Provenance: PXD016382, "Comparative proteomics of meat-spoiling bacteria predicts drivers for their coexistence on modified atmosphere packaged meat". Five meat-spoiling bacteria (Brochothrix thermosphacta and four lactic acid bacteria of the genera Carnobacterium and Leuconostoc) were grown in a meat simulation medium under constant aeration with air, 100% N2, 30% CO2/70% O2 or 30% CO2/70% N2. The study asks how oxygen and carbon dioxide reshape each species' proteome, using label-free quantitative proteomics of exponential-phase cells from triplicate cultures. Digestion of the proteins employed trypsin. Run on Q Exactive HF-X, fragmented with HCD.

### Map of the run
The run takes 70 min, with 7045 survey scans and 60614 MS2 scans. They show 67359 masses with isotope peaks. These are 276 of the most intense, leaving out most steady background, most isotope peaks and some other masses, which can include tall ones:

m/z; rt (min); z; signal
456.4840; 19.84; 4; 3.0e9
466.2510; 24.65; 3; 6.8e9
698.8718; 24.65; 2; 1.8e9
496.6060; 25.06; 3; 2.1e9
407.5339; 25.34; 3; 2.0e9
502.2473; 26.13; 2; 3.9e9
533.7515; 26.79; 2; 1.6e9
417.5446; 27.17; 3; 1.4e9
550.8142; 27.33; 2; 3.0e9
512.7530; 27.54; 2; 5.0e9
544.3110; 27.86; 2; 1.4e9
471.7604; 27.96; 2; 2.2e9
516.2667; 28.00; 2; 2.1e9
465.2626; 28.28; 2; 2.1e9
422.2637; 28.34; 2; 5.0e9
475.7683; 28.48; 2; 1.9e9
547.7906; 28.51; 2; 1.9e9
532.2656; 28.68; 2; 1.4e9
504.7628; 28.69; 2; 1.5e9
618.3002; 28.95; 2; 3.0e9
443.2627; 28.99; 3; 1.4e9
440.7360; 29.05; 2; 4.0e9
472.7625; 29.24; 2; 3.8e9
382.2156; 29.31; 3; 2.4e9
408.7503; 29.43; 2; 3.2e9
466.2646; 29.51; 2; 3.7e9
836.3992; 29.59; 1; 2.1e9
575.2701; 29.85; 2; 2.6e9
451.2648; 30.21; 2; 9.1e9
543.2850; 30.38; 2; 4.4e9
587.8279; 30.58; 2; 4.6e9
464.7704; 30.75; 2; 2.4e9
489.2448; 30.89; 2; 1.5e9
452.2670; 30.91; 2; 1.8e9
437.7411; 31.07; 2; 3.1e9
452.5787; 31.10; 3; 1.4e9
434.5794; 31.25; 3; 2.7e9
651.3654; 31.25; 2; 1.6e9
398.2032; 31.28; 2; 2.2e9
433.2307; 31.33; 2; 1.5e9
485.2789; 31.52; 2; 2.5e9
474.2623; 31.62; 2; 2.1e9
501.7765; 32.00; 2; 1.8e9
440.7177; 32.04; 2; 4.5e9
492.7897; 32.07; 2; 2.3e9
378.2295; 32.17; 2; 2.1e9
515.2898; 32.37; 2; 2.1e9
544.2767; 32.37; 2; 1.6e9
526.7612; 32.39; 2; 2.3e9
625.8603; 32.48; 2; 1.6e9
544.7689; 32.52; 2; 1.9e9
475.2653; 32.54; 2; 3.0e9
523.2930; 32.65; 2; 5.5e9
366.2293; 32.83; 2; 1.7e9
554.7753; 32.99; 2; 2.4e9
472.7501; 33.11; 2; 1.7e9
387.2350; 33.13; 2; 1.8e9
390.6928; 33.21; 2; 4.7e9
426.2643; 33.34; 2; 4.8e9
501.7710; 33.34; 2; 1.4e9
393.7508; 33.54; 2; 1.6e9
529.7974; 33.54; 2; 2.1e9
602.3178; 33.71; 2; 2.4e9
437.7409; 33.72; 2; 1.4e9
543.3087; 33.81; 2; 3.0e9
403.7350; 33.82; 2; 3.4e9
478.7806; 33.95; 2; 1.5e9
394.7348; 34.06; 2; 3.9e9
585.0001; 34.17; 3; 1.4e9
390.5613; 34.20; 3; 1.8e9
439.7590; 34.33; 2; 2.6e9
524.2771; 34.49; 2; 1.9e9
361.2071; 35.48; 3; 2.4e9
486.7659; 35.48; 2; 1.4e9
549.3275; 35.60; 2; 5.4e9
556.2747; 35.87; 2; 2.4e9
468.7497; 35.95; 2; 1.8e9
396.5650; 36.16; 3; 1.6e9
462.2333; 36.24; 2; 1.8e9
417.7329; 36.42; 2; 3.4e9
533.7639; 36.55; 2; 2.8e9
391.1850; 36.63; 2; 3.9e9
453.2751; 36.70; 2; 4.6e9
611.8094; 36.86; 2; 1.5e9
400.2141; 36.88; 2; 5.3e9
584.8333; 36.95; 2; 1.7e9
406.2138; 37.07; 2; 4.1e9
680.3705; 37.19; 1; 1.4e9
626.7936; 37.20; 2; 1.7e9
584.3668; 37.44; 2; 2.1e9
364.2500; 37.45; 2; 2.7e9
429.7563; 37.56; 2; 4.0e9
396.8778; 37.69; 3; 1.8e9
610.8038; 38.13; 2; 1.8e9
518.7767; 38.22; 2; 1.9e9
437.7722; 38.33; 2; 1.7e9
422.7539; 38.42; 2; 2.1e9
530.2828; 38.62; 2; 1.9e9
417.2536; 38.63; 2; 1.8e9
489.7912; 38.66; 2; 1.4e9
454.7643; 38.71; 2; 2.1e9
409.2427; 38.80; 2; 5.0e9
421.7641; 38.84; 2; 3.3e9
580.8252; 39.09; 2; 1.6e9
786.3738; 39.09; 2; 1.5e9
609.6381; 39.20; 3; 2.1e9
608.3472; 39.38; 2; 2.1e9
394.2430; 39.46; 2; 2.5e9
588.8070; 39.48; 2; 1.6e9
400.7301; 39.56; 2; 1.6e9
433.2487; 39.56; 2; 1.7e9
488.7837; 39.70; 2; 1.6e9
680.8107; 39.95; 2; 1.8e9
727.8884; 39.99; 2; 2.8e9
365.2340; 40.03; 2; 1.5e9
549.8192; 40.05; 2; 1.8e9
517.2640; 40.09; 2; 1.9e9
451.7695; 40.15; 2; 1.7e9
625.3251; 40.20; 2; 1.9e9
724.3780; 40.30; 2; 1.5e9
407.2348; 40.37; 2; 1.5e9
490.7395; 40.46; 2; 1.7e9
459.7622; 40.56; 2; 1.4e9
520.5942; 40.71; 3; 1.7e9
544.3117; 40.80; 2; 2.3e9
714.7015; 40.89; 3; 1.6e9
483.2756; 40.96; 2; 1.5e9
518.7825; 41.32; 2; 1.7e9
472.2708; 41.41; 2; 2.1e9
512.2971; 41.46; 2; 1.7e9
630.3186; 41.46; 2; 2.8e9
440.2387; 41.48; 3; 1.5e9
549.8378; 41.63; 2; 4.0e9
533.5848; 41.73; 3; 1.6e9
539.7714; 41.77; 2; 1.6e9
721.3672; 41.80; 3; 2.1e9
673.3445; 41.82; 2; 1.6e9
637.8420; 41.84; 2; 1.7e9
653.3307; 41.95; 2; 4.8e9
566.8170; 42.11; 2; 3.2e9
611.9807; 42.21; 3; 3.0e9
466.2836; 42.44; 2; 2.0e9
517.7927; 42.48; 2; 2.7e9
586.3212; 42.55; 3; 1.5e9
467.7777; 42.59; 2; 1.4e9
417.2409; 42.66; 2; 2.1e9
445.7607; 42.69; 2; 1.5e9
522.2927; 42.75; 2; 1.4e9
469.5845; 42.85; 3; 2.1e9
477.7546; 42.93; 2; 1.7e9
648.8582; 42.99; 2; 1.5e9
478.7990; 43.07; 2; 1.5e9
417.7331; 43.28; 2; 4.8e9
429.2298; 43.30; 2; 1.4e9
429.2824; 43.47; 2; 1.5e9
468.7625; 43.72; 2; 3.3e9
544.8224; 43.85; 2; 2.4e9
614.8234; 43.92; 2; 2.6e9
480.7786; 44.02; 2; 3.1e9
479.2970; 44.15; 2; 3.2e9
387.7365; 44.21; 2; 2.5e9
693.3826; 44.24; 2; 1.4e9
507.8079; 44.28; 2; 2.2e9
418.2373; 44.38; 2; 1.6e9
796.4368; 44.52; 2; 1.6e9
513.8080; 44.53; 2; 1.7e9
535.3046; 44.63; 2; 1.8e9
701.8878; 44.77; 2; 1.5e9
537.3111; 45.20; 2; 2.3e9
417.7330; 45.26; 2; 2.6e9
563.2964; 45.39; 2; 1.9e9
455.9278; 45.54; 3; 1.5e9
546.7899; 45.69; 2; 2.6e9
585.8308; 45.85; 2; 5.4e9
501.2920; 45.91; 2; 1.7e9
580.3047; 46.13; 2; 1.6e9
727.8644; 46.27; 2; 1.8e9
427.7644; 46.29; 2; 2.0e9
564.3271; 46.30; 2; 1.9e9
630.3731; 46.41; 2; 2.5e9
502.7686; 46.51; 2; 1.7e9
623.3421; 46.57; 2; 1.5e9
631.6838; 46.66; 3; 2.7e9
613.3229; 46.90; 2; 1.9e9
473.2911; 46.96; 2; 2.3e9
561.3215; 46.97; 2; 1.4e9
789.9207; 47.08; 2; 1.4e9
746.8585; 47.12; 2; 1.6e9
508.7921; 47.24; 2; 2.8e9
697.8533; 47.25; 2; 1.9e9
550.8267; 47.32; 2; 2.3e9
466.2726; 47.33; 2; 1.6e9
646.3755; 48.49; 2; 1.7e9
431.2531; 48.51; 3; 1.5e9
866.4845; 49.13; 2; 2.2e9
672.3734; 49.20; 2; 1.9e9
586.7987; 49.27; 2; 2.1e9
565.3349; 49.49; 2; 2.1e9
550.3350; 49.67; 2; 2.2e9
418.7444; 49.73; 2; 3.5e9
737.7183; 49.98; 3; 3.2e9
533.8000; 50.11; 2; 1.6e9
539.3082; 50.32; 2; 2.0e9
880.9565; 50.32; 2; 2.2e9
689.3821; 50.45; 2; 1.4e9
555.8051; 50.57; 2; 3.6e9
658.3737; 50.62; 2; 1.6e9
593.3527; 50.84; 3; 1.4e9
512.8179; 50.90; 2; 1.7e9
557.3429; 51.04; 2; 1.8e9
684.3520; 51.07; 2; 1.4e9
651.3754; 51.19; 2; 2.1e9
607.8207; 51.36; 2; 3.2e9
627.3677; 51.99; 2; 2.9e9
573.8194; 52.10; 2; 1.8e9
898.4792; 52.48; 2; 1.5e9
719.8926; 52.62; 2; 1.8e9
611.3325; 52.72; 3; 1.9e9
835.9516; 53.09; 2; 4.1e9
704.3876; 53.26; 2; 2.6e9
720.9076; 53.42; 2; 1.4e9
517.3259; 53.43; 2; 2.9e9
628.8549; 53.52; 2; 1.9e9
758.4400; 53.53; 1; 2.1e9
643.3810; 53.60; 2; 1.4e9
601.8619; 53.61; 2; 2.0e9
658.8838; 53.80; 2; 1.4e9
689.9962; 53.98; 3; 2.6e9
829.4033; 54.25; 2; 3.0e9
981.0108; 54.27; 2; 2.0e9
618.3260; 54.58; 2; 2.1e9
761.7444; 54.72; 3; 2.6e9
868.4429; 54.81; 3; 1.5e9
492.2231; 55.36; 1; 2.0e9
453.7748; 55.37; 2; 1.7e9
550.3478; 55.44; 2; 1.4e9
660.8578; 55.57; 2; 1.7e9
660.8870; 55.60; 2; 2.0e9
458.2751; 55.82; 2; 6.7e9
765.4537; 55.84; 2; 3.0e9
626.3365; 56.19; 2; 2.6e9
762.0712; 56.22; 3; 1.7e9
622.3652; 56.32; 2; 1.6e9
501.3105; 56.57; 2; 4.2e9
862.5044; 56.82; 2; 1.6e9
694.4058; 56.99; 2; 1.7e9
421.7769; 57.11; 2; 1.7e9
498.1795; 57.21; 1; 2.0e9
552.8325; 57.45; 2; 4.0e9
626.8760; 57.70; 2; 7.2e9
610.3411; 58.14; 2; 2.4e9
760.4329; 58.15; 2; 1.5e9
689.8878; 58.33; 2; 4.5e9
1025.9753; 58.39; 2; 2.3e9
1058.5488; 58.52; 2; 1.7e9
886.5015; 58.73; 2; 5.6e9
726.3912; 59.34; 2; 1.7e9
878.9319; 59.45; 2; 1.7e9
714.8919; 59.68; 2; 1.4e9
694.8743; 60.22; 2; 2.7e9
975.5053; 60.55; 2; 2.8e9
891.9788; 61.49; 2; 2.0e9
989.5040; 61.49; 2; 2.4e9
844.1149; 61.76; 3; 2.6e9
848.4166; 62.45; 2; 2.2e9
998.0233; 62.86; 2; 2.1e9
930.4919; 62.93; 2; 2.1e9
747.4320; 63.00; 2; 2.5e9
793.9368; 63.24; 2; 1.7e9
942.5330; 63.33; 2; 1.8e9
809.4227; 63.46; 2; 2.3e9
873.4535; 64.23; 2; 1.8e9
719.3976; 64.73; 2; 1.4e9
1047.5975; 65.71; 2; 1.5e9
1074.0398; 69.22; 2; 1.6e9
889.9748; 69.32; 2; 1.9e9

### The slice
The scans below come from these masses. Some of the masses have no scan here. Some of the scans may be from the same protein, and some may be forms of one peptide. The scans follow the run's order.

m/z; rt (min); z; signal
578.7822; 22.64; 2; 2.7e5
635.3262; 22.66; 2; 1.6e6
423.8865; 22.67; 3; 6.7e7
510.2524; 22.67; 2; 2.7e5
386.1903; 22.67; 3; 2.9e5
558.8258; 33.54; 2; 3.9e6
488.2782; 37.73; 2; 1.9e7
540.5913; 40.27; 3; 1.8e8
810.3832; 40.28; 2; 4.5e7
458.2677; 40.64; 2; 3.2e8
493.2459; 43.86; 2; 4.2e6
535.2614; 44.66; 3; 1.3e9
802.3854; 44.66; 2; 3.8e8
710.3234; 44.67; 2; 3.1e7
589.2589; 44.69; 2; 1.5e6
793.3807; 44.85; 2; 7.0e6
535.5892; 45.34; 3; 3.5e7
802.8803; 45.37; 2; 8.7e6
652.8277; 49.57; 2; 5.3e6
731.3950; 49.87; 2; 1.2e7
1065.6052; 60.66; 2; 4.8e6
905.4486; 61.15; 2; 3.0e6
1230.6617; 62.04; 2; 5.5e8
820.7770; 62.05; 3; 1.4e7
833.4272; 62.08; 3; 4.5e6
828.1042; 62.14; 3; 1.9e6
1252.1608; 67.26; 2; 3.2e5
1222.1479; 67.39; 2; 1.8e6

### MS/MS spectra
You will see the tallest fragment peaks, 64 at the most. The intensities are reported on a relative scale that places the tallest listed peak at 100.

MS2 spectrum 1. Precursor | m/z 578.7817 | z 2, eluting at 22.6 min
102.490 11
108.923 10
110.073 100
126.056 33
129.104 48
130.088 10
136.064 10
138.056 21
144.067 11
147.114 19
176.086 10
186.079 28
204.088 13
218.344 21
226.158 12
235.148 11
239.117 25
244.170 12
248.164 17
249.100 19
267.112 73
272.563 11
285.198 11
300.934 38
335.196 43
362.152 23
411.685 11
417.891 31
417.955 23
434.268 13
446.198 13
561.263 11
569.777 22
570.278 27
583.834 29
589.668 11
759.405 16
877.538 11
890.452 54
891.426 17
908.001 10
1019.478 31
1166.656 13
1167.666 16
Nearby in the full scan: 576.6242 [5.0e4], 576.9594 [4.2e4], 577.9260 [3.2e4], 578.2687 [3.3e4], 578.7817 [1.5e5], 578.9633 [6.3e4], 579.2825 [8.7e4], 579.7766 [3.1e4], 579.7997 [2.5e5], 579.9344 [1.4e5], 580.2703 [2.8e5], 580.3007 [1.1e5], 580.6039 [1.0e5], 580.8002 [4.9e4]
Best hit: HEMSHTVSTK (confidence 99%)
From: Chaperonin GroEL (groL, A0A9Q3SX51)
Fragment assignments: 110.073 (imm(H)), 129.104 (y1-H2O), 130.088 (y1-NH3), 147.114 (y1), 239.117 (a2), 248.164 (y2), 249.100 (b2-H2O), 267.112 (b2), 335.196 (y3), 362.152 (b6^2), 411.685 (b7^2), 434.268 (y4), 446.198 (b8-H2O^2), 569.777 (precursor-H2O^2), 570.278 (precursor-H2O^2 M+1), 759.405 (y7), 890.452 (y8), 1019.478 (y9)

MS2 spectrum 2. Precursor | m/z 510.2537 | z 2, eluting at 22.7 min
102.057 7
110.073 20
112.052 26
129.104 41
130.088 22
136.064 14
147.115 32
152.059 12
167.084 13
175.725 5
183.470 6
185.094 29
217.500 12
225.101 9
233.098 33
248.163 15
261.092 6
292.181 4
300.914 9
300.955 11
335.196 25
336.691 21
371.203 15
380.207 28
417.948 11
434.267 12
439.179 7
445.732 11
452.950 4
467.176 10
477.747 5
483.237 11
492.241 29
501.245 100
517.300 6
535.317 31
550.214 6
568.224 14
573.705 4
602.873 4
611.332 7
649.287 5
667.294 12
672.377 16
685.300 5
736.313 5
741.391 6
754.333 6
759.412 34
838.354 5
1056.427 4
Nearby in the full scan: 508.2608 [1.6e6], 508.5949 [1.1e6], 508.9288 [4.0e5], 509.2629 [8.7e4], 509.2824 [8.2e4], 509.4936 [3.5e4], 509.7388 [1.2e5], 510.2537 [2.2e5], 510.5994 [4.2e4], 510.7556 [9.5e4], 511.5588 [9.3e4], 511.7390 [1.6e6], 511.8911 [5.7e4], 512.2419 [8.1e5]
Relative to scan 1, the neutral mass is about 137.06 Da lighter. The two peak together, so the shorter may have broken off the longer in the ion source. The peaks in common include scan 1's y1, y2, y3, y4 and y7.
Best hit: EMSHTVSTK (confidence 99%)
From: Chaperonin GroEL (groL, A0A9Q3SX51)
Fragment assignments: 102.057 (a1), 110.073 (imm(H)), 129.104 (y1-H2O), 130.088 (y1-NH3), 147.115 (y1), 225.101 (internal SH), 233.098 (a2), 248.163 (y2), 261.092 (b2), 335.196 (y3), 336.691 (y6^2), 371.203 (y7-H2O^2), 380.207 (y7^2), 434.267 (y4), 445.732 (y8^2), 467.176 (b4-H2O), 501.245 (precursor-H2O^2), 517.300 (y5-H2O), 535.317 (y5), 568.224 (b5-H2O), 667.294 (b6-H2O), 672.377 (y6), 685.300 (b6), 741.391 (y7-H2O), 754.333 (b7-H2O), 759.412 (y7)

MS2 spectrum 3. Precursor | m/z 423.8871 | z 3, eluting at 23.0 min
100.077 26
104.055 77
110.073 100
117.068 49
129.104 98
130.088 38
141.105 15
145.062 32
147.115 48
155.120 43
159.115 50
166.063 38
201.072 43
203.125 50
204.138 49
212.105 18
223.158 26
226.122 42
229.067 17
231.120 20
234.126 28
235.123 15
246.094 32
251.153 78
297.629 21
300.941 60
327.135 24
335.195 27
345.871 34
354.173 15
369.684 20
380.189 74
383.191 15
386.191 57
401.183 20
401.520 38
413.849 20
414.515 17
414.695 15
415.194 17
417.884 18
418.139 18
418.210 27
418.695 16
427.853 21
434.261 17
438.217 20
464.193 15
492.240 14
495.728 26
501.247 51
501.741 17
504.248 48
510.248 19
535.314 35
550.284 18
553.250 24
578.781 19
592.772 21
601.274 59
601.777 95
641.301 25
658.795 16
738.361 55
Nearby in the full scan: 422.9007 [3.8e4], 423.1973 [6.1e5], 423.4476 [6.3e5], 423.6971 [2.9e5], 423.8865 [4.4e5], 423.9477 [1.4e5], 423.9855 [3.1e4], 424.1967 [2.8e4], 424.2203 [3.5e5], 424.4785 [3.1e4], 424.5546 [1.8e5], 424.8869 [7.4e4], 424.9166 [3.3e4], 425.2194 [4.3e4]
Relative to scan 1, the neutral mass is about 113.09 Da heavier. The two peak together, so the shorter may have broken off the longer in the ion source. The peaks in common include scan 1's y1, y3 and y4. Moved by the same mass, divided by the ion's charge: that scan's b6^2 to 418.695 (b7^2 here).
Best hit: LHEMSHTVSTK (confidence 99%)
From: Chaperonin GroEL (groL, A0A9Q3SX51)
Fragment assignments: 104.055 (imm(M)), 110.073 (imm(H)), 129.104 (y1-H2O), 130.088 (y1-NH3), 147.115 (y1), 223.158 (a2), 251.153 (b2), 335.195 (y3), 380.189 (b3), 386.191 (y10^3), 417.884 (precursor-H2O^3), 418.210 (precursor-NH3^3), 418.695 (b7^2), 434.261 (y4), 501.247 (y9-H2O^2), 501.741 (y9-NH3^2), 510.248 (y9^2), 535.314 (y5), 553.250 (b10-H2O^2), 578.781 (y10^2)

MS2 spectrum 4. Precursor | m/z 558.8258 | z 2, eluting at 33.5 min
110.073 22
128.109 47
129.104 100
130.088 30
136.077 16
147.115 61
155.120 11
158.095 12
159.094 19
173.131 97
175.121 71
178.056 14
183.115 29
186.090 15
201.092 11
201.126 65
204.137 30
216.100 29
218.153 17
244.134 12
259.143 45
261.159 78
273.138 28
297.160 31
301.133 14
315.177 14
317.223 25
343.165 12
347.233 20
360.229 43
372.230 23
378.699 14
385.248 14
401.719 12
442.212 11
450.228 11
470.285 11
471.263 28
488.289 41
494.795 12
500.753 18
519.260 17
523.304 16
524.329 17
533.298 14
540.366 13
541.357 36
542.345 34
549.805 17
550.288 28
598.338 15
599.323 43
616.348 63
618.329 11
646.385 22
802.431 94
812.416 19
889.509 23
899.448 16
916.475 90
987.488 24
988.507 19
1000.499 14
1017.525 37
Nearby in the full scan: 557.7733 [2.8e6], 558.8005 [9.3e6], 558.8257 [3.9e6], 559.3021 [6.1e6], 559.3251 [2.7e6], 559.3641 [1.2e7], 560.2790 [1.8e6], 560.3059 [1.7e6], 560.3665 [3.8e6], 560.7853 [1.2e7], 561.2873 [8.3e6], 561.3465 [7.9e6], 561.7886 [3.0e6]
Best hit: AGVDKLADTVK (confidence 90%)
From: Chaperonin GroEL (groL, A0A9Q3SX51)
Fragment assignments: 129.104 (y1-H2O), 130.088 (y1-NH3), 147.115 (y1), 343.165 (b4), 347.233 (y3), 471.263 (b5), 494.795 (y9^2), 523.304 (y10^2), 533.298 (y5), 646.385 (y6), 889.509 (y8)
Likely interfering peptide: VTNWQQVGGK (2+), giving 201.126 (b2), 204.137 (y2), 261.159 (y3), 360.229 (y4), 488.289 (y5), 616.348 (y6), 802.431 (y7), 916.475 (y8), 1017.525 (y9)

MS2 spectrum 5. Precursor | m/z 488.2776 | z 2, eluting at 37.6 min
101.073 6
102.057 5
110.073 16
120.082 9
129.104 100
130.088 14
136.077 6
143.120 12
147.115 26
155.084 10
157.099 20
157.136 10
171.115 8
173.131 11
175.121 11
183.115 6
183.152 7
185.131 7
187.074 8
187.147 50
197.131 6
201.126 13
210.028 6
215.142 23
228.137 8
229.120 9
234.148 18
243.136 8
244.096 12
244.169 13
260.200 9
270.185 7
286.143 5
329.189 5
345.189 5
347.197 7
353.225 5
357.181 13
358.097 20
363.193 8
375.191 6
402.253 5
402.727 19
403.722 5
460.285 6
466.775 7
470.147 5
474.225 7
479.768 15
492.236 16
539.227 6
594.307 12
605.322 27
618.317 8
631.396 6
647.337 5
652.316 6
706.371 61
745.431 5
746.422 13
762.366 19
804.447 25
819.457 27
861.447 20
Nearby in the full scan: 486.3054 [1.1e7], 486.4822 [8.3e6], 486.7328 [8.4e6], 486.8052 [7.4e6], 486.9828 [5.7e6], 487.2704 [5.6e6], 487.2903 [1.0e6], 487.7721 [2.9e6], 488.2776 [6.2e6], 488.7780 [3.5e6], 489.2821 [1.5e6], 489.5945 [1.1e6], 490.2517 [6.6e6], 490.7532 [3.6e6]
Best hit: GVITIEESK (confidence 70%) / GVITLEESK (confidence 30%)
Mass alone cannot separate the I and L versions.
From: Chaperonin GroEL (groL, A0A9Q3SX51)
Fragment assignments under the best match: 102.057 (imm(E)), 129.104 (a2), 130.088 (y1-NH3), 147.115 (y1), 157.099 (b2), 187.147 (internal IT-CO), 197.131 (internal IT-H2O), 215.142 (internal IT), 234.148 (y2), 243.136 (internal IE), 270.185 (b3), 353.225 (b4-H2O), 363.193 (y3), 474.225 (y4-H2O), 479.768 (precursor-NH3^2), 492.236 (y4), 605.322 (y5), 706.371 (y6), 819.457 (y7)

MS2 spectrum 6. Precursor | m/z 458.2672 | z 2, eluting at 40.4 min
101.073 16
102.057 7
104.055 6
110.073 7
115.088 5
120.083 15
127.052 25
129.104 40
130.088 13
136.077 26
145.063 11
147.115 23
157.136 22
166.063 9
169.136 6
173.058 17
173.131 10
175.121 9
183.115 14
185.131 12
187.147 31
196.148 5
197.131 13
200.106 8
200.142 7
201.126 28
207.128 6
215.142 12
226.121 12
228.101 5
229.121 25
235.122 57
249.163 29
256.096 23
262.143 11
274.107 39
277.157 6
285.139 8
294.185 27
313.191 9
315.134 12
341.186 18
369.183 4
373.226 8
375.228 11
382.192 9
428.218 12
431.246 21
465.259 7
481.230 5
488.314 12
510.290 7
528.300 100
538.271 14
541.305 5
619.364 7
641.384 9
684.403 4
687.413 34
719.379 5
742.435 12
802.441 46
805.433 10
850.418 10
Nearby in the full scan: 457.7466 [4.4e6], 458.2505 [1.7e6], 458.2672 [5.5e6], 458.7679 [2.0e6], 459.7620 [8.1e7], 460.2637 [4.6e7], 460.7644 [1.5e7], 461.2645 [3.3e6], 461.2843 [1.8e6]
Best hit: IDAQLLDK (confidence 99%)
From: o-succinylbenzoate synthase (menC, A0A9Q3XVE0)
Fragment assignments: 101.073 (imm(Q)), 129.104 (y1-H2O), 130.088 (y1-NH3), 147.115 (y1), 201.126 (a2), 229.121 (b2), 262.143 (y2), 313.191 (internal AQL), 315.134 (internal DAQ), 375.228 (y3), 428.218 (b4), 488.314 (y4), 541.305 (b5), 687.413 (y6), 802.441 (y7)

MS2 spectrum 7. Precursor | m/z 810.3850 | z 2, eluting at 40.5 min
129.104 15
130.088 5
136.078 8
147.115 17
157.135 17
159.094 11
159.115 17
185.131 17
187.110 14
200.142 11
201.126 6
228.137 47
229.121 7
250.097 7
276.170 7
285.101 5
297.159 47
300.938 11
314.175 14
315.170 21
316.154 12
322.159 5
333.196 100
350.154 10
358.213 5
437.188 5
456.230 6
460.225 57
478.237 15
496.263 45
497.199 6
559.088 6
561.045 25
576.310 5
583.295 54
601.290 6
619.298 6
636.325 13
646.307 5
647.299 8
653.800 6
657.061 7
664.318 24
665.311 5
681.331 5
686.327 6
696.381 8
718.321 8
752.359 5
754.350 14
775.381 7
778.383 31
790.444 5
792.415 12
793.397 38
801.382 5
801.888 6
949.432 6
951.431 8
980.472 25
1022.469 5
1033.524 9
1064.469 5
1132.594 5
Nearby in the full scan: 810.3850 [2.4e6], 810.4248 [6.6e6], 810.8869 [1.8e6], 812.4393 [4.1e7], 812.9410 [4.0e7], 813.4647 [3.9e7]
Best hit: AIELEDHFENM(+15.99)GAK (confidence 90%)
From: Chaperonin GroEL (groL, A0A9Q3SX51)
Fragment assignments: 129.104 (y1-H2O), 130.088 (y1-NH3), 147.115 (y1), 157.135 (a2), 185.131 (b2), 200.142 (y2-H2O), 201.126 (y2-NH3), 314.175 (b3), 358.213 (y4-CH4SO), 478.237 (b8^2), 653.800 (y11^2), 718.321 (y12^2), 778.383 (precursor-CH4SO^2), 801.382 (precursor-H2O^2), 801.888 (precursor-H2O^2 M+1), 949.432 (y8), 1064.469 (y9)

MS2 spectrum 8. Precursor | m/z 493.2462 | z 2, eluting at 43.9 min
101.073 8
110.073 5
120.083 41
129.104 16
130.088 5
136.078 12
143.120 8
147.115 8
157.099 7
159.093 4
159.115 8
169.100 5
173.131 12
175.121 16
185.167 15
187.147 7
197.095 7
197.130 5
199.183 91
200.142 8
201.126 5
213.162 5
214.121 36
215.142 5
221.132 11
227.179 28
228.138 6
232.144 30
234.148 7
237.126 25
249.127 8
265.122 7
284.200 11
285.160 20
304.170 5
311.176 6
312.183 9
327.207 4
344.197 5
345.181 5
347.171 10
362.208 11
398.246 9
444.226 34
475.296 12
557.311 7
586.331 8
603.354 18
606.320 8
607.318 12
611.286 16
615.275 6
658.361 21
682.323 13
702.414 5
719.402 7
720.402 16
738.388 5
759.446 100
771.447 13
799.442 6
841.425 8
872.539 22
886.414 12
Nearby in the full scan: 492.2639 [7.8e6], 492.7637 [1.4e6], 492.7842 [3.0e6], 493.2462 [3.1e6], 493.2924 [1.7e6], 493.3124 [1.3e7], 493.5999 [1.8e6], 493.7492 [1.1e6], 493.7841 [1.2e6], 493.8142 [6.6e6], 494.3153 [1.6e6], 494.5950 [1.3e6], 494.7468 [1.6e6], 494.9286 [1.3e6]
Best hit: VGFASFSDR (confidence 99%)
From: OFA family MFS transporter (KIJ12_08170, A0A9Q3SZX5)
Fragment assignments: 120.083 (imm(F)), 129.104 (a2), 157.099 (b2), 175.121 (y1), 304.170 (b3), 444.226 (b5-H2O), 611.286 (y5), 682.323 (y6), 886.414 (y8)
Likely interfering peptide: ILGVQLQSK (2+), giving 147.115 (y1), 227.179 (b2), 234.148 (y2), 284.200 (b3), 362.208 (y3), 475.296 (y4), 603.354 (y5), 759.446 (y7)

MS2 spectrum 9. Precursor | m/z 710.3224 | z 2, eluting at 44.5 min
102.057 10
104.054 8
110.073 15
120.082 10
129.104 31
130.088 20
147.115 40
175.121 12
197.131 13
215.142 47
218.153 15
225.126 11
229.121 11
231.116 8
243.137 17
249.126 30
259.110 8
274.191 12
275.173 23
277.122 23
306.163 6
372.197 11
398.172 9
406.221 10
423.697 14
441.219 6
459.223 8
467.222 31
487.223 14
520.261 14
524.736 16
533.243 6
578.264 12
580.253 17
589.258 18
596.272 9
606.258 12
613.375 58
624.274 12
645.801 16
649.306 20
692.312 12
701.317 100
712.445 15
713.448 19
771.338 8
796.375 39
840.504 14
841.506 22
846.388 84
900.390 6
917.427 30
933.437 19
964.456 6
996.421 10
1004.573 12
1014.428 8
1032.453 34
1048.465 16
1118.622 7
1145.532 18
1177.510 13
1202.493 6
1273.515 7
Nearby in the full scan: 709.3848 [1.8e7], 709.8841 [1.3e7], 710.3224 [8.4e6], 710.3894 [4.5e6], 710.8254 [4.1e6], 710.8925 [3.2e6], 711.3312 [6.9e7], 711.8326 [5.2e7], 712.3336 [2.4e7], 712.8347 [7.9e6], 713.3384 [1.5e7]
Best hit: ELEDHFENMGAK (confidence 99%)
From: Chaperonin GroEL (groL, A0A9Q3SX51)
Fragment assignments: 102.057 (a1), 104.054 (imm(M)), 110.073 (imm(H)), 120.082 (imm(F)), 129.104 (y1-H2O), 130.088 (y1-NH3), 147.115 (y1), 215.142 (a2), 218.153 (y2), 225.126 (b2-H2O), 243.137 (b2), 249.126 (internal FE-CO), 259.110 (internal FE-H2O), 275.173 (y3), 277.122 (internal FE), 406.221 (y4), 467.222 (y8^2), 520.261 (y5), 524.736 (y9^2), 580.253 (y10-H2O^2), 589.258 (y10^2), 596.272 (a5), 606.258 (b5-H2O), 624.274 (b5), 645.801 (y11^2), 649.306 (y6), 701.317 (precursor-H2O^2), 771.338 (b6), 796.375 (y7), 900.390 (b7), 933.437 (y8), 996.421 (b8-H2O), 1014.428 (b8), 1048.465 (y9), 1177.510 (y10), 1202.493 (b10)

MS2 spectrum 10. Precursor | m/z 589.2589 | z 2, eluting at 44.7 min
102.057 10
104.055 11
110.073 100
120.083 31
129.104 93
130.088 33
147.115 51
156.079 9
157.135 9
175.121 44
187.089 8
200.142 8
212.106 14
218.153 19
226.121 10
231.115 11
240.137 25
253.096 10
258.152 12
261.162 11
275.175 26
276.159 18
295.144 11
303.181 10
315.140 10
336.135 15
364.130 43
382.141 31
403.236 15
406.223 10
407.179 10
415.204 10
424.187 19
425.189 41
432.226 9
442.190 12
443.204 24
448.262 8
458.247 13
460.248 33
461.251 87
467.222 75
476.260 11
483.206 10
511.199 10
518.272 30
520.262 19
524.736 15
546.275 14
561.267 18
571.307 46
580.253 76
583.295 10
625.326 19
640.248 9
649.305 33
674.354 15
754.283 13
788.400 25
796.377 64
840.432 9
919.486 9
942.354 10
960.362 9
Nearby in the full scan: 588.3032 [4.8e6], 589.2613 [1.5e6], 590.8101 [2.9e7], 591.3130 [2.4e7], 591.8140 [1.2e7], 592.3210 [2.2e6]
Against scan 9, the neutral mass is about 242.13 Da lighter. Recurring here: scan 9's y1, y2, y3, y5, y6, y7, y8^2 and y9^2. Moved by the same mass: scan 9's b5 to 382.141 (b3 here), b10 to 960.362 (b8 here).
Best hit: EDHFENMGAK (confidence 99%)
From: Chaperonin GroEL (groL, A0A9Q3SX51)
Fragment assignments: 102.057 (a1), 104.055 (imm(M)), 110.073 (imm(H)), 120.083 (imm(F)), 129.104 (y1-H2O), 130.088 (y1-NH3), 147.115 (y1), 200.142 (y2-H2O), 218.153 (y2), 253.096 (internal DH), 258.152 (y3-NH3), 275.175 (y3), 364.130 (b3-H2O), 382.141 (b3), 467.222 (y8^2), 511.199 (b4-H2O), 520.262 (y5), 524.736 (y9^2), 580.253 (precursor-H2O^2), 640.248 (b5-H2O), 649.305 (y6), 754.283 (b6-H2O), 796.377 (y7), 942.354 (b8-H2O), 960.362 (b8)

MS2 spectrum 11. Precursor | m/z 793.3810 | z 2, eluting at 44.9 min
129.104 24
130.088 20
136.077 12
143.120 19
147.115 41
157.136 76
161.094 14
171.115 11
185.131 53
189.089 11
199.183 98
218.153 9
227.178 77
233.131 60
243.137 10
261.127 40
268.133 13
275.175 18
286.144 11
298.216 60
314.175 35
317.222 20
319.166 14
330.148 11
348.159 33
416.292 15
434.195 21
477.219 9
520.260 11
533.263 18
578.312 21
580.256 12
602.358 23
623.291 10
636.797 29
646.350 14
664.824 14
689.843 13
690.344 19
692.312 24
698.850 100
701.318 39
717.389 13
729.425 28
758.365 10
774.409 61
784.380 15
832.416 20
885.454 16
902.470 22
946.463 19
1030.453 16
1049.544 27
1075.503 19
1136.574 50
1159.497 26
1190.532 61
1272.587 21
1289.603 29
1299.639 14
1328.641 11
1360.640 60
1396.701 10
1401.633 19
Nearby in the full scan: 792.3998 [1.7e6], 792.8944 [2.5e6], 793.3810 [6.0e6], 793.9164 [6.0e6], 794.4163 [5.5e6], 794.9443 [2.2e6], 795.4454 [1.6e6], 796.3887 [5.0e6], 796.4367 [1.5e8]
Relative to scan 7, the neutral mass is about 34.01 Da lighter. Shared peaks include scan 7's b2, b3 and y1. Shifted by that mass, divided by the ion's charge: scan 7's y9 to 1030.453, y11^2 to 636.797, y12^2 to 701.318.
Best hit: AIELED(-18.01)HFENMGAK (confidence 60%) / AIELEDHFE(-18.01)NMGAK (confidence 25%) / none of these (confidence 15%)
The site of the modification is ambiguous.
From: Chaperonin GroEL (groL, A0A9Q3SX51)
Fragment assignments under the best match: 129.104 (y1-H2O), 130.088 (y1-NH3), 147.115 (y1), 157.136 (a2), 185.131 (b2), 218.153 (y2), 275.175 (y3), 314.175 (b3), 477.219 (internal LED(-18.01)H), 520.260 (y5), 580.256 (y10^2), 636.797 (y11^2), 692.312 (y12-H2O^2), 701.318 (y12^2), 784.380 (precursor-H2O^2), 1030.453 (y9), 1159.497 (y10), 1272.587 (y11), 1401.633 (y12)

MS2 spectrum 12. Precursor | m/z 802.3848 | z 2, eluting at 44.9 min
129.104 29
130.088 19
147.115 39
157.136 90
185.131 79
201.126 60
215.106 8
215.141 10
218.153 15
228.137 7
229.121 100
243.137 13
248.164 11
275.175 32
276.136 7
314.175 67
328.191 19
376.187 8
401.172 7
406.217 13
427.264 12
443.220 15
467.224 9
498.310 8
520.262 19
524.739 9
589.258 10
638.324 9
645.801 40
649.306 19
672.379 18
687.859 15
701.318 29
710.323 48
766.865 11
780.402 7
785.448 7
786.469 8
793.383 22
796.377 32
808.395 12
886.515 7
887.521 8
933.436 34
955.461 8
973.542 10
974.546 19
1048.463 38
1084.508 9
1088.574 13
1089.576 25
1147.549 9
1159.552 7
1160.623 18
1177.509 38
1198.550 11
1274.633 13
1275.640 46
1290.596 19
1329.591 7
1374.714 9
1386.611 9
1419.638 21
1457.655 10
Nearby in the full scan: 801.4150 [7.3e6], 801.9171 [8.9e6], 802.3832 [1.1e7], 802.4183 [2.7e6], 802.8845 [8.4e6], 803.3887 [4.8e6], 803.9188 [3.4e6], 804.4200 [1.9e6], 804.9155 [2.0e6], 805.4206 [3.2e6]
Against scan 7, the neutral mass is about 16.00 Da lighter. The peaks in common include that scan's b2, b3 and y1. Moved by the same mass, divided by the ion's charge: scan 7's y8 to 933.436, y9 to 1048.463, y11^2 to 645.801, y12^2 to 710.323.
Best hit: AIELEDHFENMGAK (confidence 99%)
From: Chaperonin GroEL (groL, A0A9Q3SX51)
Fragment assignments: 129.104 (y1-H2O), 130.088 (y1-NH3), 147.115 (y1), 157.136 (a2), 185.131 (b2), 201.126 (y2-NH3), 215.141 (internal IE-CO), 218.153 (y2), 243.137 (internal IE), 275.175 (y3), 314.175 (b3), 406.217 (y4), 427.264 (b4), 467.224 (y8^2), 520.262 (y5), 524.739 (y9^2), 589.258 (y10^2), 645.801 (y11^2), 649.306 (y6), 701.318 (y12-H2O^2), 710.323 (y12^2), 766.865 (y13^2), 780.402 (a7), 793.383 (precursor-H2O^2), 796.377 (y7), 808.395 (b7), 933.436 (y8), 955.461 (b8), 1048.463 (y9), 1084.508 (b9), 1177.509 (y10), 1198.550 (b10), 1290.596 (y11), 1329.591 (b11), 1386.611 (b12), 1419.638 (y12), 1457.655 (b13)
Likely interfering peptide: DLVDADSTISSHLTK (2+), giving 229.121 (b2), 248.164 (y2), 328.191 (b3), 443.220 (b4), 498.310 (y4), 672.379 (y6), 886.515 (y8), 973.542 (y9), 1088.574 (y10), 1274.633 (y12)

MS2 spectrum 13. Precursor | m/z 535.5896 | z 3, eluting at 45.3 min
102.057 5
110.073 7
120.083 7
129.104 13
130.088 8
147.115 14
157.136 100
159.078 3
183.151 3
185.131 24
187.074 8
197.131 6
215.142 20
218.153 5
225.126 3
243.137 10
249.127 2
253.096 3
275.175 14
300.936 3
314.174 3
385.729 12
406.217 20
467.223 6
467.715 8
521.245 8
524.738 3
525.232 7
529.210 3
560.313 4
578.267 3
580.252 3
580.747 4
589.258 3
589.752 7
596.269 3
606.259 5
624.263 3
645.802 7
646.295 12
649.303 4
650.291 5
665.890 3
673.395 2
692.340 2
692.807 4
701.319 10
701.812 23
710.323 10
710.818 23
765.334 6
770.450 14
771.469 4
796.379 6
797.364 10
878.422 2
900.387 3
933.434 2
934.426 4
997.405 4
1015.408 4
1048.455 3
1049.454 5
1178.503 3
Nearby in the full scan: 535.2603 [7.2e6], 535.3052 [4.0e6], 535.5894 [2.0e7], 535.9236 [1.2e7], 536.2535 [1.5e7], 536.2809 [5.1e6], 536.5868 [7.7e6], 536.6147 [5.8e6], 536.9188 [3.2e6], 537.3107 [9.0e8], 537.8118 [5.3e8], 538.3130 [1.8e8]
Against scan 12, this peptide measures about 0.99 Da heavier. Recurring here: scan 12's b2, b3, y1, y2, y3 and y4. Moved by the same mass, divided by the ion's charge: scan 12's y5 to 521.245, y6 to 650.291, y7 to 797.364, y8 to 934.426, y8^2 to 467.715.
Best hit: AIELEDHFEN(+0.98)MGAK (confidence 99%)
From: Chaperonin GroEL (groL, A0A9Q3SX51)
Fragment assignments: 102.057 (imm(E)), 110.073 (imm(H)), 120.083 (imm(F)), 129.104 (y1-H2O), 130.088 (y1-NH3), 147.115 (y1), 157.136 (a2), 185.131 (b2), 215.142 (internal IE-CO), 218.153 (y2), 225.126 (internal IE-H2O), 243.137 (internal IE), 253.096 (internal DH), 275.175 (y3), 314.174 (b3), 406.217 (y4), 467.715 (y8^2), 521.245 (y5), 525.232 (y9^2), 529.210 (internal EDHF), 580.747 (y10-H2O^2), 589.752 (y10^2), 646.295 (y11^2), 650.291 (y6), 701.812 (y12-H2O^2), 710.818 (y12^2), 797.364 (y7), 934.426 (y8), 1049.454 (y9), 1178.503 (y10)

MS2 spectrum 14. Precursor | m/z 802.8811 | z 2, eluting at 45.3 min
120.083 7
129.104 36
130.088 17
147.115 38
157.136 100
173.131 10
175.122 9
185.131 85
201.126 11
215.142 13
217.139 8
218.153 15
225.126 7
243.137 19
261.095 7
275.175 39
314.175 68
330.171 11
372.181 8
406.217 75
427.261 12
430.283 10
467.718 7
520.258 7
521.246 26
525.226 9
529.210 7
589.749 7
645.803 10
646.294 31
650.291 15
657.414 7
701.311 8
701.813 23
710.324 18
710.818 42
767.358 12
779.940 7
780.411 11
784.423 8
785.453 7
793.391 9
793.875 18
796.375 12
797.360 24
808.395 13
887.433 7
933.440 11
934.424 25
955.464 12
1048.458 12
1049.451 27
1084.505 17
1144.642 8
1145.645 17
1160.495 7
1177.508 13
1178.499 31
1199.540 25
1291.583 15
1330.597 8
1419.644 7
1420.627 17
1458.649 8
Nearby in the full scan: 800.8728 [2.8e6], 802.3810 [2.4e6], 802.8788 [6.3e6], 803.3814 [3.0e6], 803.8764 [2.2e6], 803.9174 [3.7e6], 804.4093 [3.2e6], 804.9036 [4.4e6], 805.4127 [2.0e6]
The same neutral mass as scan 13, at another charge and at about the same time. Shared peaks include scan 13's y8, y8^2, y9, y9^2, y10, y10^2, y11^2 and y12^2.
Best hit: AIELEDHFEN(+0.98)MGAK (confidence 99%)
From: Chaperonin GroEL (groL, A0A9Q3SX51)
Fragment assignments: 120.083 (imm(F)), 129.104 (y1-H2O), 130.088 (y1-NH3), 147.115 (y1), 157.136 (a2), 185.131 (b2), 201.126 (y2-NH3), 215.142 (internal IE-CO), 218.153 (y2), 225.126 (internal IE-H2O), 243.137 (internal IE), 275.175 (y3), 314.175 (b3), 372.181 (internal ELE), 406.217 (y4), 427.261 (b4), 467.718 (y8^2), 521.246 (y5), 525.226 (y9^2), 529.210 (internal EDHF), 589.749 (y10^2), 646.294 (y11^2), 650.291 (y6), 701.813 (y12-H2O^2), 710.818 (y12^2), 767.358 (y13^2), 793.875 (precursor-H2O^2), 797.360 (y7), 808.395 (b7), 934.424 (y8), 955.464 (b8), 1049.451 (y9), 1084.505 (b9), 1178.499 (y10), 1199.540 (b10), 1291.583 (y11), 1420.627 (y12), 1458.649 (b13)

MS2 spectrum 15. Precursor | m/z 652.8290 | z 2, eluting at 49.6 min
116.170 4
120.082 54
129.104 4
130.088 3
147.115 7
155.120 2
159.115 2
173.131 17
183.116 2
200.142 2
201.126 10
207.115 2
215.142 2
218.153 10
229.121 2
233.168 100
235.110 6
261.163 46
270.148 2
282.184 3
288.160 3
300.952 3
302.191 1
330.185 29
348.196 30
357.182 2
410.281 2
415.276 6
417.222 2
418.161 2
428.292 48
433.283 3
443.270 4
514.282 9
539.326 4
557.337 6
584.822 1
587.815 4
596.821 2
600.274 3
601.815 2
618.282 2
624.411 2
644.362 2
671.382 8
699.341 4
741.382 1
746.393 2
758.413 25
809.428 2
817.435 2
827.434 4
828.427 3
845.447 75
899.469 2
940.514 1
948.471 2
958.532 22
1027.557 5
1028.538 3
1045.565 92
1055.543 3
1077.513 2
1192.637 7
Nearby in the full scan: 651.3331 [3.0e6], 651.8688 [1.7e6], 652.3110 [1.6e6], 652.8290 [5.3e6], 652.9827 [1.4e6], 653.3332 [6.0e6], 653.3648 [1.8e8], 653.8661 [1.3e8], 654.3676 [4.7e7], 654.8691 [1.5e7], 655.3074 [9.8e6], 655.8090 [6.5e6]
Best hit: AGVEMAAWDAVGK (confidence 90%)
From: o-succinylbenzoate synthase (menC, A0A9Q3XVE0)
Fragment assignments: 129.104 (y1-H2O), 130.088 (y1-NH3), 147.115 (y1), 200.142 (a3), 357.182 (b4), 746.393 (y7), 817.435 (y8), 948.471 (y9), 1077.513 (y10)

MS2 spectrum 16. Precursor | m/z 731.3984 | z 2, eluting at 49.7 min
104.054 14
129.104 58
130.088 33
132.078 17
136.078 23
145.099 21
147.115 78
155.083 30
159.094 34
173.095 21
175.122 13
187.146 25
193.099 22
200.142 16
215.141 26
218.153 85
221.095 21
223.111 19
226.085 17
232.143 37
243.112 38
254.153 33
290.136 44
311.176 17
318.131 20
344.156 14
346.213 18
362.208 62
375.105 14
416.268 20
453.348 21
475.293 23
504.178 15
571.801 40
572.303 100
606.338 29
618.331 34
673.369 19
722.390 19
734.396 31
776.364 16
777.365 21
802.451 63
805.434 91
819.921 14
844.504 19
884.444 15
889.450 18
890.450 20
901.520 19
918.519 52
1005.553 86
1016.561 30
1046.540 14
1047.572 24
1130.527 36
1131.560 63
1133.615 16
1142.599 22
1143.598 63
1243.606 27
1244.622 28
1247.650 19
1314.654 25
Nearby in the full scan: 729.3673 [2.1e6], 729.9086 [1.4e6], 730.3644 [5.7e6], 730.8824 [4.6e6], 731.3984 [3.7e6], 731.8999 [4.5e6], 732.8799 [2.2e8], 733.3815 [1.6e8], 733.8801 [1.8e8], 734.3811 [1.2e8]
Best hit: LTNQSLAQMIGGTK (confidence 99%)
From: o-succinylbenzoate synthase (menC, A0A9Q3XVE0)
Fragment assignments: 104.054 (imm(M)), 129.104 (y1-H2O), 130.088 (y1-NH3), 147.115 (y1), 187.146 (a2), 215.141 (b2), 311.176 (b3-H2O), 362.208 (y4), 475.293 (y5), 606.338 (y6), 722.390 (precursor-H2O^2), 734.396 (y7), 805.434 (y8), 918.519 (y9), 1005.553 (y10), 1133.615 (y11), 1247.650 (y12)
Likely interfering peptide: DSDWILRDEIAK (2+), giving 218.153 (y2), 504.178 (b4), 844.504 (y7), 1130.527 (b9), 1243.606 (b10), 1314.654 (b11)

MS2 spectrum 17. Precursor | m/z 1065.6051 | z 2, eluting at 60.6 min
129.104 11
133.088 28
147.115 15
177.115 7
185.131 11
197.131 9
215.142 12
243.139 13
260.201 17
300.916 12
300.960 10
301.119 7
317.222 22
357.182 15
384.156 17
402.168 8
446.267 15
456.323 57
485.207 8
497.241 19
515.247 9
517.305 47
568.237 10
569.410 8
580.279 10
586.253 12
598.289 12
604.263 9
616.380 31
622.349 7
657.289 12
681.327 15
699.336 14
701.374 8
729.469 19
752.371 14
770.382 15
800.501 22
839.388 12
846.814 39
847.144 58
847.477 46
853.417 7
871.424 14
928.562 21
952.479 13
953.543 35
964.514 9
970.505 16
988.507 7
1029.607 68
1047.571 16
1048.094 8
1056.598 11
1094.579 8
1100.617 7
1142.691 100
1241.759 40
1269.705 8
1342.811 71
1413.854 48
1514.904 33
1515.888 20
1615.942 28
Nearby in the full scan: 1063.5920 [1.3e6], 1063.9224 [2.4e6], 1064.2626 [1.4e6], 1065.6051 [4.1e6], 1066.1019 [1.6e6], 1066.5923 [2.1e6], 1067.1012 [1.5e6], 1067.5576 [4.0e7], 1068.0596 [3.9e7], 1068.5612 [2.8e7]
Best hit: IAGDGTTTATVLTQAIVAEGLK (confidence 99%)
From: Chaperonin GroEL (groL, A0A9Q3SX51)
Fragment assignments: 129.104 (y1-H2O), 147.115 (y1), 185.131 (b2), 197.131 (internal LT-H2O), 215.142 (internal LT), 260.201 (y2), 301.119 (internal AGDG), 317.222 (y3), 357.182 (b4), 446.267 (y4), 497.241 (b6-H2O), 515.247 (b6), 517.305 (y5), 598.289 (b7-H2O), 616.380 (y6), 699.336 (b8-H2O), 770.382 (b9-H2O), 800.501 (y8), 871.424 (b10-H2O), 928.562 (y9), 970.505 (b11-H2O), 988.507 (b11), 1029.607 (y10), 1056.598 (precursor-H2O^2), 1142.691 (y11), 1241.759 (y12), 1342.811 (y13), 1413.854 (y14), 1514.904 (y15), 1615.942 (y16)

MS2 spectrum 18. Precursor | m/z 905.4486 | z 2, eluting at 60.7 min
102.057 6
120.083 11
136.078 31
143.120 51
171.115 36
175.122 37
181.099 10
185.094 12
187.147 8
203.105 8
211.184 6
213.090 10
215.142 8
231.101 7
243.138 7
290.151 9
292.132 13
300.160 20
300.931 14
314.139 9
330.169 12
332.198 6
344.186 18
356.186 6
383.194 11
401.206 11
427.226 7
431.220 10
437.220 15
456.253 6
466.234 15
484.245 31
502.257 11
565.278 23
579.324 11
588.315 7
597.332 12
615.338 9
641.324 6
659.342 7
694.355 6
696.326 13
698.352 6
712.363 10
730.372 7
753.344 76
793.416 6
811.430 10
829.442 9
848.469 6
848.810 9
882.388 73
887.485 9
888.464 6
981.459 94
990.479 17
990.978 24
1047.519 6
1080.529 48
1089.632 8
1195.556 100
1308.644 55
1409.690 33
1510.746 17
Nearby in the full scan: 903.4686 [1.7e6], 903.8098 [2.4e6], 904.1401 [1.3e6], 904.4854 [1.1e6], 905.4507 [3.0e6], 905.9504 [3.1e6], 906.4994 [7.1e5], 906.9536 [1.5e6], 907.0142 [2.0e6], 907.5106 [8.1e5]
Best hit: GIETTLDVVEGMQFDR (confidence 99%)
From: Chaperonin GroEL (groL, A0A9Q3SX51)
Fragment assignments: 102.057 (imm(E)), 120.083 (imm(F)), 143.120 (a2), 171.115 (b2), 175.122 (y1), 185.094 (internal TT-H2O), 187.147 (internal TL-CO), 203.105 (internal TT), 213.090 (internal ET-H2O), 215.142 (internal TL), 231.101 (internal ET), 243.138 (internal IE), 290.151 (y2), 300.160 (b3), 330.169 (internal TLD), 344.186 (internal IET), 383.194 (b4-H2O), 401.206 (b4), 431.220 (internal TTLD), 437.220 (y3), 484.245 (b5-H2O), 502.257 (b5), 565.278 (y4), 597.332 (b6-H2O), 615.338 (b6), 696.326 (y5), 712.363 (b7-H2O), 730.372 (b7), 753.344 (y6), 811.430 (b8-H2O), 829.442 (b8), 882.388 (y7), 981.459 (y8), 1080.529 (y9), 1195.556 (y10), 1308.644 (y11), 1409.690 (y12), 1510.746 (y13)

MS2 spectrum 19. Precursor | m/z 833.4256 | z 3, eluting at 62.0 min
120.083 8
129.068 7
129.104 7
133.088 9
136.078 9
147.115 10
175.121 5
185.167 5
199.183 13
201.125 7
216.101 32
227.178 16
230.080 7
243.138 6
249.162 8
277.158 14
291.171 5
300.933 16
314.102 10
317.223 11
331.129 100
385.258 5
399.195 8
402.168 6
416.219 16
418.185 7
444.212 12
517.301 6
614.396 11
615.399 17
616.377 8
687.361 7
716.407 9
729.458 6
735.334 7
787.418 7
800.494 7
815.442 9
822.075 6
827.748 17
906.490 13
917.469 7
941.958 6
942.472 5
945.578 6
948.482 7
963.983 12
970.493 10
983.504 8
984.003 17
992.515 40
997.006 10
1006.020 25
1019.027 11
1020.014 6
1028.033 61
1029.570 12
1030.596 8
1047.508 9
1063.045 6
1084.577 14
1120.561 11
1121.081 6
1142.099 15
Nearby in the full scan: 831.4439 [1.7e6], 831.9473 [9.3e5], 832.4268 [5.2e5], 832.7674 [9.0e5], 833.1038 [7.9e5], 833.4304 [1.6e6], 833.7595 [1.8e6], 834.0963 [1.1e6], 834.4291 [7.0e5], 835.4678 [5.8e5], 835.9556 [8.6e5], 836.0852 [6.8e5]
Best hit: TNDIAGDGTTTATVLTQAIVAEGLK plus a calcium ion in place of two protons (+37.947 Da), site not determined (confidence 40%) / none of these (confidence 60%)
From: Chaperonin GroEL (groL, A0A9Q3SX51), if the peptide is right
Fragment assignments: 129.068 (internal AG), 129.104 (y1-H2O), 147.115 (y1), 201.125 (internal TV), 216.101 (b2), 230.080 (internal ND), 314.102 (b3-NH3), 317.223 (y3), 331.129 (b3), 416.219 (a4), 444.212 (b4), 517.301 (y5), 616.377 (y6), 729.458 (y7), 800.494 (y8), 827.748 (precursor-NH3^3), 963.983 (y19^2), 983.504 (y20-H2O^2), 984.003 (y20-NH3^2), 992.515 (y20^2), 1019.027 (y21-H2O^2), 1028.033 (y21^2), 1084.577 (y22^2), 1142.099 (y23^2)

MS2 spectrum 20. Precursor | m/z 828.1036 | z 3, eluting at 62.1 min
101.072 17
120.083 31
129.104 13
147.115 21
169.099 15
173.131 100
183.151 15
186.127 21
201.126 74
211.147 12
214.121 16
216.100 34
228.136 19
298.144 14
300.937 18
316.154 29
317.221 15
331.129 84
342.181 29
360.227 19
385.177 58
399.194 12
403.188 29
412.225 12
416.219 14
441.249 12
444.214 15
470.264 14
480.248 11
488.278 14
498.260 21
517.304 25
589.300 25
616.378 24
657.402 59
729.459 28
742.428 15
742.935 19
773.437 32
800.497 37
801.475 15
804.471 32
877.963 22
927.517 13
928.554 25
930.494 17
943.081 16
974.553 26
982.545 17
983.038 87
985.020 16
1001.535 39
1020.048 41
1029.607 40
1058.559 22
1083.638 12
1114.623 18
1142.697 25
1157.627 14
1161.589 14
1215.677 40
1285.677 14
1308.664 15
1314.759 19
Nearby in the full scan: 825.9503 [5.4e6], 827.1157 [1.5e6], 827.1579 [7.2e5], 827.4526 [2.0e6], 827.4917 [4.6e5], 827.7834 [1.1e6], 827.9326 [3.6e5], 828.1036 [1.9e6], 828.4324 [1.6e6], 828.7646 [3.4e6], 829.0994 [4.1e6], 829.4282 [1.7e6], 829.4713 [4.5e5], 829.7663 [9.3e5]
Against scan 17, this peptide measures about 352.09 Da heavier. Recurring here: that scan's y1, y3, y5, y6, y8, y9, y10 and y11.
Best hit: TNDIAGDGTTTATVLTQAIVAEGLK, carrying a sodium ion in place of a proton (+21.982 Da) at an undetermined site (confidence 90%)
From: Chaperonin GroEL (groL, A0A9Q3SX51)
Fragment assignments: 101.072 (imm(Q)), 129.104 (y1-H2O), 147.115 (y1), 216.100 (b2), 317.221 (y3), 331.129 (b3), 416.219 (a4), 444.214 (b4), 517.304 (y5), 616.378 (y6), 729.459 (y7), 800.497 (y8), 928.554 (y9), 1020.048 (y21^2), 1029.607 (y10), 1142.697 (y11)

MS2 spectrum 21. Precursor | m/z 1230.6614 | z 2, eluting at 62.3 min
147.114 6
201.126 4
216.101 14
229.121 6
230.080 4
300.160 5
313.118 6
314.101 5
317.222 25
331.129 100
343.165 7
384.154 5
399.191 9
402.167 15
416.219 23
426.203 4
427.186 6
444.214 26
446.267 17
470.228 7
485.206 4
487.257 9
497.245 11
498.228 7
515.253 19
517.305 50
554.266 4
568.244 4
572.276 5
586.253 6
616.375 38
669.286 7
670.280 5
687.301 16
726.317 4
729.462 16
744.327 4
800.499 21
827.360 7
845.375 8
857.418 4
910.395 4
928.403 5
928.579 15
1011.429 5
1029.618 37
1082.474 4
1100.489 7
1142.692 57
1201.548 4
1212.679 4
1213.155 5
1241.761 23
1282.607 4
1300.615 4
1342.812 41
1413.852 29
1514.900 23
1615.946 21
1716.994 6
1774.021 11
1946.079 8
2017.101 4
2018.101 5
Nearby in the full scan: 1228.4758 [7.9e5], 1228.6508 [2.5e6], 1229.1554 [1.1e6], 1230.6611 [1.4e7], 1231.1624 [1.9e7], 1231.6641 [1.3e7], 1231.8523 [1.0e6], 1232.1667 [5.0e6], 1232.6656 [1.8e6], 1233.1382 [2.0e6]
Relative to scan 20, the neutral mass is about 21.98 Da lighter. Recurring here: that scan's b4, y1, y3, y5, y6, y7, y8 and y11.
Best hit: TNDIAGDGTTTATVLTQAIVAEGLK (confidence 99%)
From: Chaperonin GroEL (groL, A0A9Q3SX51)
Fragment assignments: 147.114 (y1), 201.126 (internal TV), 216.101 (b2), 229.121 (internal DI), 230.080 (internal ND), 300.160 (internal DIA), 313.118 (b3-H2O), 314.101 (b3-NH3), 317.222 (y3), 331.129 (b3), 343.165 (internal NDI), 416.219 (a4), 426.203 (b4-H2O), 427.186 (b4-NH3), 444.214 (b4), 446.267 (y4), 487.257 (a5), 497.245 (b5-H2O), 498.228 (b5-NH3), 515.253 (b5), 517.305 (y5), 554.266 (b6-H2O), 572.276 (b6), 616.375 (y6), 669.286 (b7-H2O), 670.280 (b7-NH3), 687.301 (b7), 726.317 (b8-H2O), 729.462 (y7), 744.327 (b8), 800.499 (y8), 827.360 (b9-H2O), 845.375 (b9), 1142.692 (y11), 1201.548 (b13-H2O), 1241.761 (y12), 1300.615 (b14-H2O), 1342.812 (y13), 1413.852 (y14), 1514.900 (y15), 1615.946 (y16), 1716.994 (y17), 1774.021 (y18), 1946.079 (y20), 2017.101 (y21), 2018.101 (y21 M+1)

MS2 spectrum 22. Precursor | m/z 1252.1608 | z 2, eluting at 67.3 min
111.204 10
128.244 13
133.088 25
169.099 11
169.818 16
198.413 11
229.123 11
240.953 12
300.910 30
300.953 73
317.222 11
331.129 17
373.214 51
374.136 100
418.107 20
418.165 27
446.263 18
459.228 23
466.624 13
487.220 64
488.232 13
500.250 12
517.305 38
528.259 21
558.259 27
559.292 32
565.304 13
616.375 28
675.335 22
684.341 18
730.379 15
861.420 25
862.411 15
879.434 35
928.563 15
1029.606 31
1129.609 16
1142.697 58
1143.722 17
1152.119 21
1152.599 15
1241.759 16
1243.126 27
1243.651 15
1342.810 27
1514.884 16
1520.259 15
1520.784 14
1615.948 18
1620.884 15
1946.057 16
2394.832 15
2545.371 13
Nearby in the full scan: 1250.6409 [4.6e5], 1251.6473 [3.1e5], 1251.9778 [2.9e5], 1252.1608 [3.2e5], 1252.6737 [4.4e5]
Compared with scan 21, the neutral mass is about 43.00 Da heavier. Recurring here: that scan's y5, y6, y11, y12, y13, y15, y16 and y20. Shifted by that mass: that scan's b3 to 374.136, b4 to 487.220, b5 to 558.259.
Best hit: (+43.01)-TNDIAGDGTTTATVLTQAIVAEGLK (confidence 90%)
From: Chaperonin GroEL (groL, A0A9Q3SX51)
Fragment assignments: 229.123 (internal DI), 317.222 (y3), 331.129 (internal GDGT), 373.214 (internal TATV), 374.136 (b3), 446.263 (y4), 459.228 (a4), 487.220 (b4), 517.305 (y5), 558.259 (b5), 616.375 (y6), 928.563 (y9), 1029.606 (y10), 1142.697 (y11), 1241.759 (y12), 1243.651 (precursor-NH3^2), 1342.810 (y13), 1514.884 (y15), 1615.948 (y16), 1946.057 (y20)

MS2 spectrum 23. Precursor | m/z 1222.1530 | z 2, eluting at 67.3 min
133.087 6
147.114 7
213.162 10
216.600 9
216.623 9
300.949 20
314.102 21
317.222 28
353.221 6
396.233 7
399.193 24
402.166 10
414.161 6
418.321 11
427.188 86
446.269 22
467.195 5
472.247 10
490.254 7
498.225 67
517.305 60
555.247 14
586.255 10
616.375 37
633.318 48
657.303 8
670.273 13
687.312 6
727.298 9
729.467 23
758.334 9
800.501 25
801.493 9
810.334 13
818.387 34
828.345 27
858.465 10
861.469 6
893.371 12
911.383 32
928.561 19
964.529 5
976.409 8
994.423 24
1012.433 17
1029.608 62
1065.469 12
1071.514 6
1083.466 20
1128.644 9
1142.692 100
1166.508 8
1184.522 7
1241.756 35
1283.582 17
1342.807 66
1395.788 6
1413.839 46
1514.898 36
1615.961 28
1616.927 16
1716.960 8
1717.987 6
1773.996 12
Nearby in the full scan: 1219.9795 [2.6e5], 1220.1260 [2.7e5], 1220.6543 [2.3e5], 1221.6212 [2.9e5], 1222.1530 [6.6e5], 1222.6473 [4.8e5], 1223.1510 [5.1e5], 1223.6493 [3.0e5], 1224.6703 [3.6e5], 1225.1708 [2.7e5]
Against scan 21, the neutral mass is about 17.02 Da lighter. Shared peaks include that scan's y7, y8, y11, y12, y13, y14, y15 and y16. Moved by the same mass: that scan's b4 to 427.188, b5 to 498.225, b6 to 555.247, b7 to 670.273, b8 to 727.298.
Best hit: TN(-17.03)DIAGDGTTTATVLTQAIVAEGLK (confidence 70%) / none of these (confidence 30%)
From: Chaperonin GroEL (groL, A0A9Q3SX51), if the peptide is right
Fragment assignments: 147.114 (y1), 213.162 (internal VL), 314.102 (b3), 317.222 (y3), 399.193 (a4), 427.188 (b4), 446.269 (y4), 498.225 (b5), 517.305 (y5), 555.247 (b6), 616.375 (y6), 670.273 (b7), 727.298 (b8), 729.467 (y7), 800.501 (y8), 810.334 (b9-H2O), 828.345 (b9), 911.383 (b10-H2O), 928.561 (y9), 964.529 (y20-H2O^2), 1012.433 (b11-H2O), 1029.608 (y10), 1083.466 (b12-H2O), 1142.692 (y11), 1184.522 (b13-H2O), 1241.756 (y12), 1283.582 (b14-H2O), 1342.807 (y13), 1413.839 (y14), 1514.898 (y15), 1615.961 (y16)

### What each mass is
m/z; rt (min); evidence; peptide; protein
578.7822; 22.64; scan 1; HEMSHTVSTK; groL
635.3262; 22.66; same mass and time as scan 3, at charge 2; LHEMSHTVSTK; groL
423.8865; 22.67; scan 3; LHEMSHTVSTK; groL
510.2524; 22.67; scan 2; EMSHTVSTK; groL
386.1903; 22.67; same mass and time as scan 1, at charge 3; HEMSHTVSTK; groL
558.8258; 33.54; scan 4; AGVDKLADTVK; groL
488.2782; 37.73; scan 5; GVITIEESK (I or L uncertain); groL
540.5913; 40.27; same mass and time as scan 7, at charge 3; AIELEDHFENM(+15.99)GAK; groL
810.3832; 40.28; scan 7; AIELEDHFENM(+15.99)GAK; groL
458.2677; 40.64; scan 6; IDAQLLDK; menC
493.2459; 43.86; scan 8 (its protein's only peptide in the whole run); VGFASFSDR; OFA family MFS transporter (A0A9Q3SZX5) (rests on one peptide)
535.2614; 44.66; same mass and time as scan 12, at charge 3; AIELEDHFENMGAK; groL
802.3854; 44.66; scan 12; AIELEDHFENMGAK; groL
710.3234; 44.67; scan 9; ELEDHFENMGAK; groL
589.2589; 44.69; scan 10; EDHFENMGAK; groL
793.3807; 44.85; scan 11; AIELED(-18.01)HFENMGAK (site uncertain); groL
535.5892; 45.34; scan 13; AIELEDHFEN(+0.98)MGAK; groL
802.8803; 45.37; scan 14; AIELEDHFEN(+0.98)MGAK; groL
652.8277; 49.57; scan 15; AGVEMAAWDAVGK; menC
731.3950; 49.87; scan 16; LTNQSLAQMIGGTK; menC
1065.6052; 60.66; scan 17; IAGDGTTTATVLTQAIVAEGLK; groL
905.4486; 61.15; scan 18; GIETTLDVVEGMQFDR; groL
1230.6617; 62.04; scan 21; TNDIAGDGTTTATVLTQAIVAEGLK; groL
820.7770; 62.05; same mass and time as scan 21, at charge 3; TNDIAGDGTTTATVLTQAIVAEGLK; groL
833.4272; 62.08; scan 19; TNDIAGDGTTTATVLTQAIVAEGLK + a calcium ion in place of two protons (+37.947 Da) (site open) (only a guess); groL, if the peptide is right
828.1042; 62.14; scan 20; TNDIAGDGTTTATVLTQAIVAEGLK with a sodium ion in place of a proton (+21.982 Da) (unlocalised); groL
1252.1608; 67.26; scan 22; (+43.01)-TNDIAGDGTTTATVLTQAIVAEGLK; groL
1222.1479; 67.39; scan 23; TN(-17.03)DIAGDGTTTATVLTQAIVAEGLK (uncertain); groL, if the peptide is right

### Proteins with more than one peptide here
- Scans 1, 2, 3, 4, 5, 7, 9, 10, 11, 12, 13, 14, 17, 18, 20, 21 and 22: 11 peptides of Chaperonin GroEL (groL, A0A9Q3SX51). These scans cover residues 17-27, 58-71, 80-104, 130-140 and 171-195 of its 539 residues. Scans 19 and 23 may belong here too.
- Scans 6, 15 and 16: 3 peptides of o-succinylbenzoate synthase (menC, A0A9Q3XVE0). These scans cover residues 109-135 and 168-175 of its 362 residues.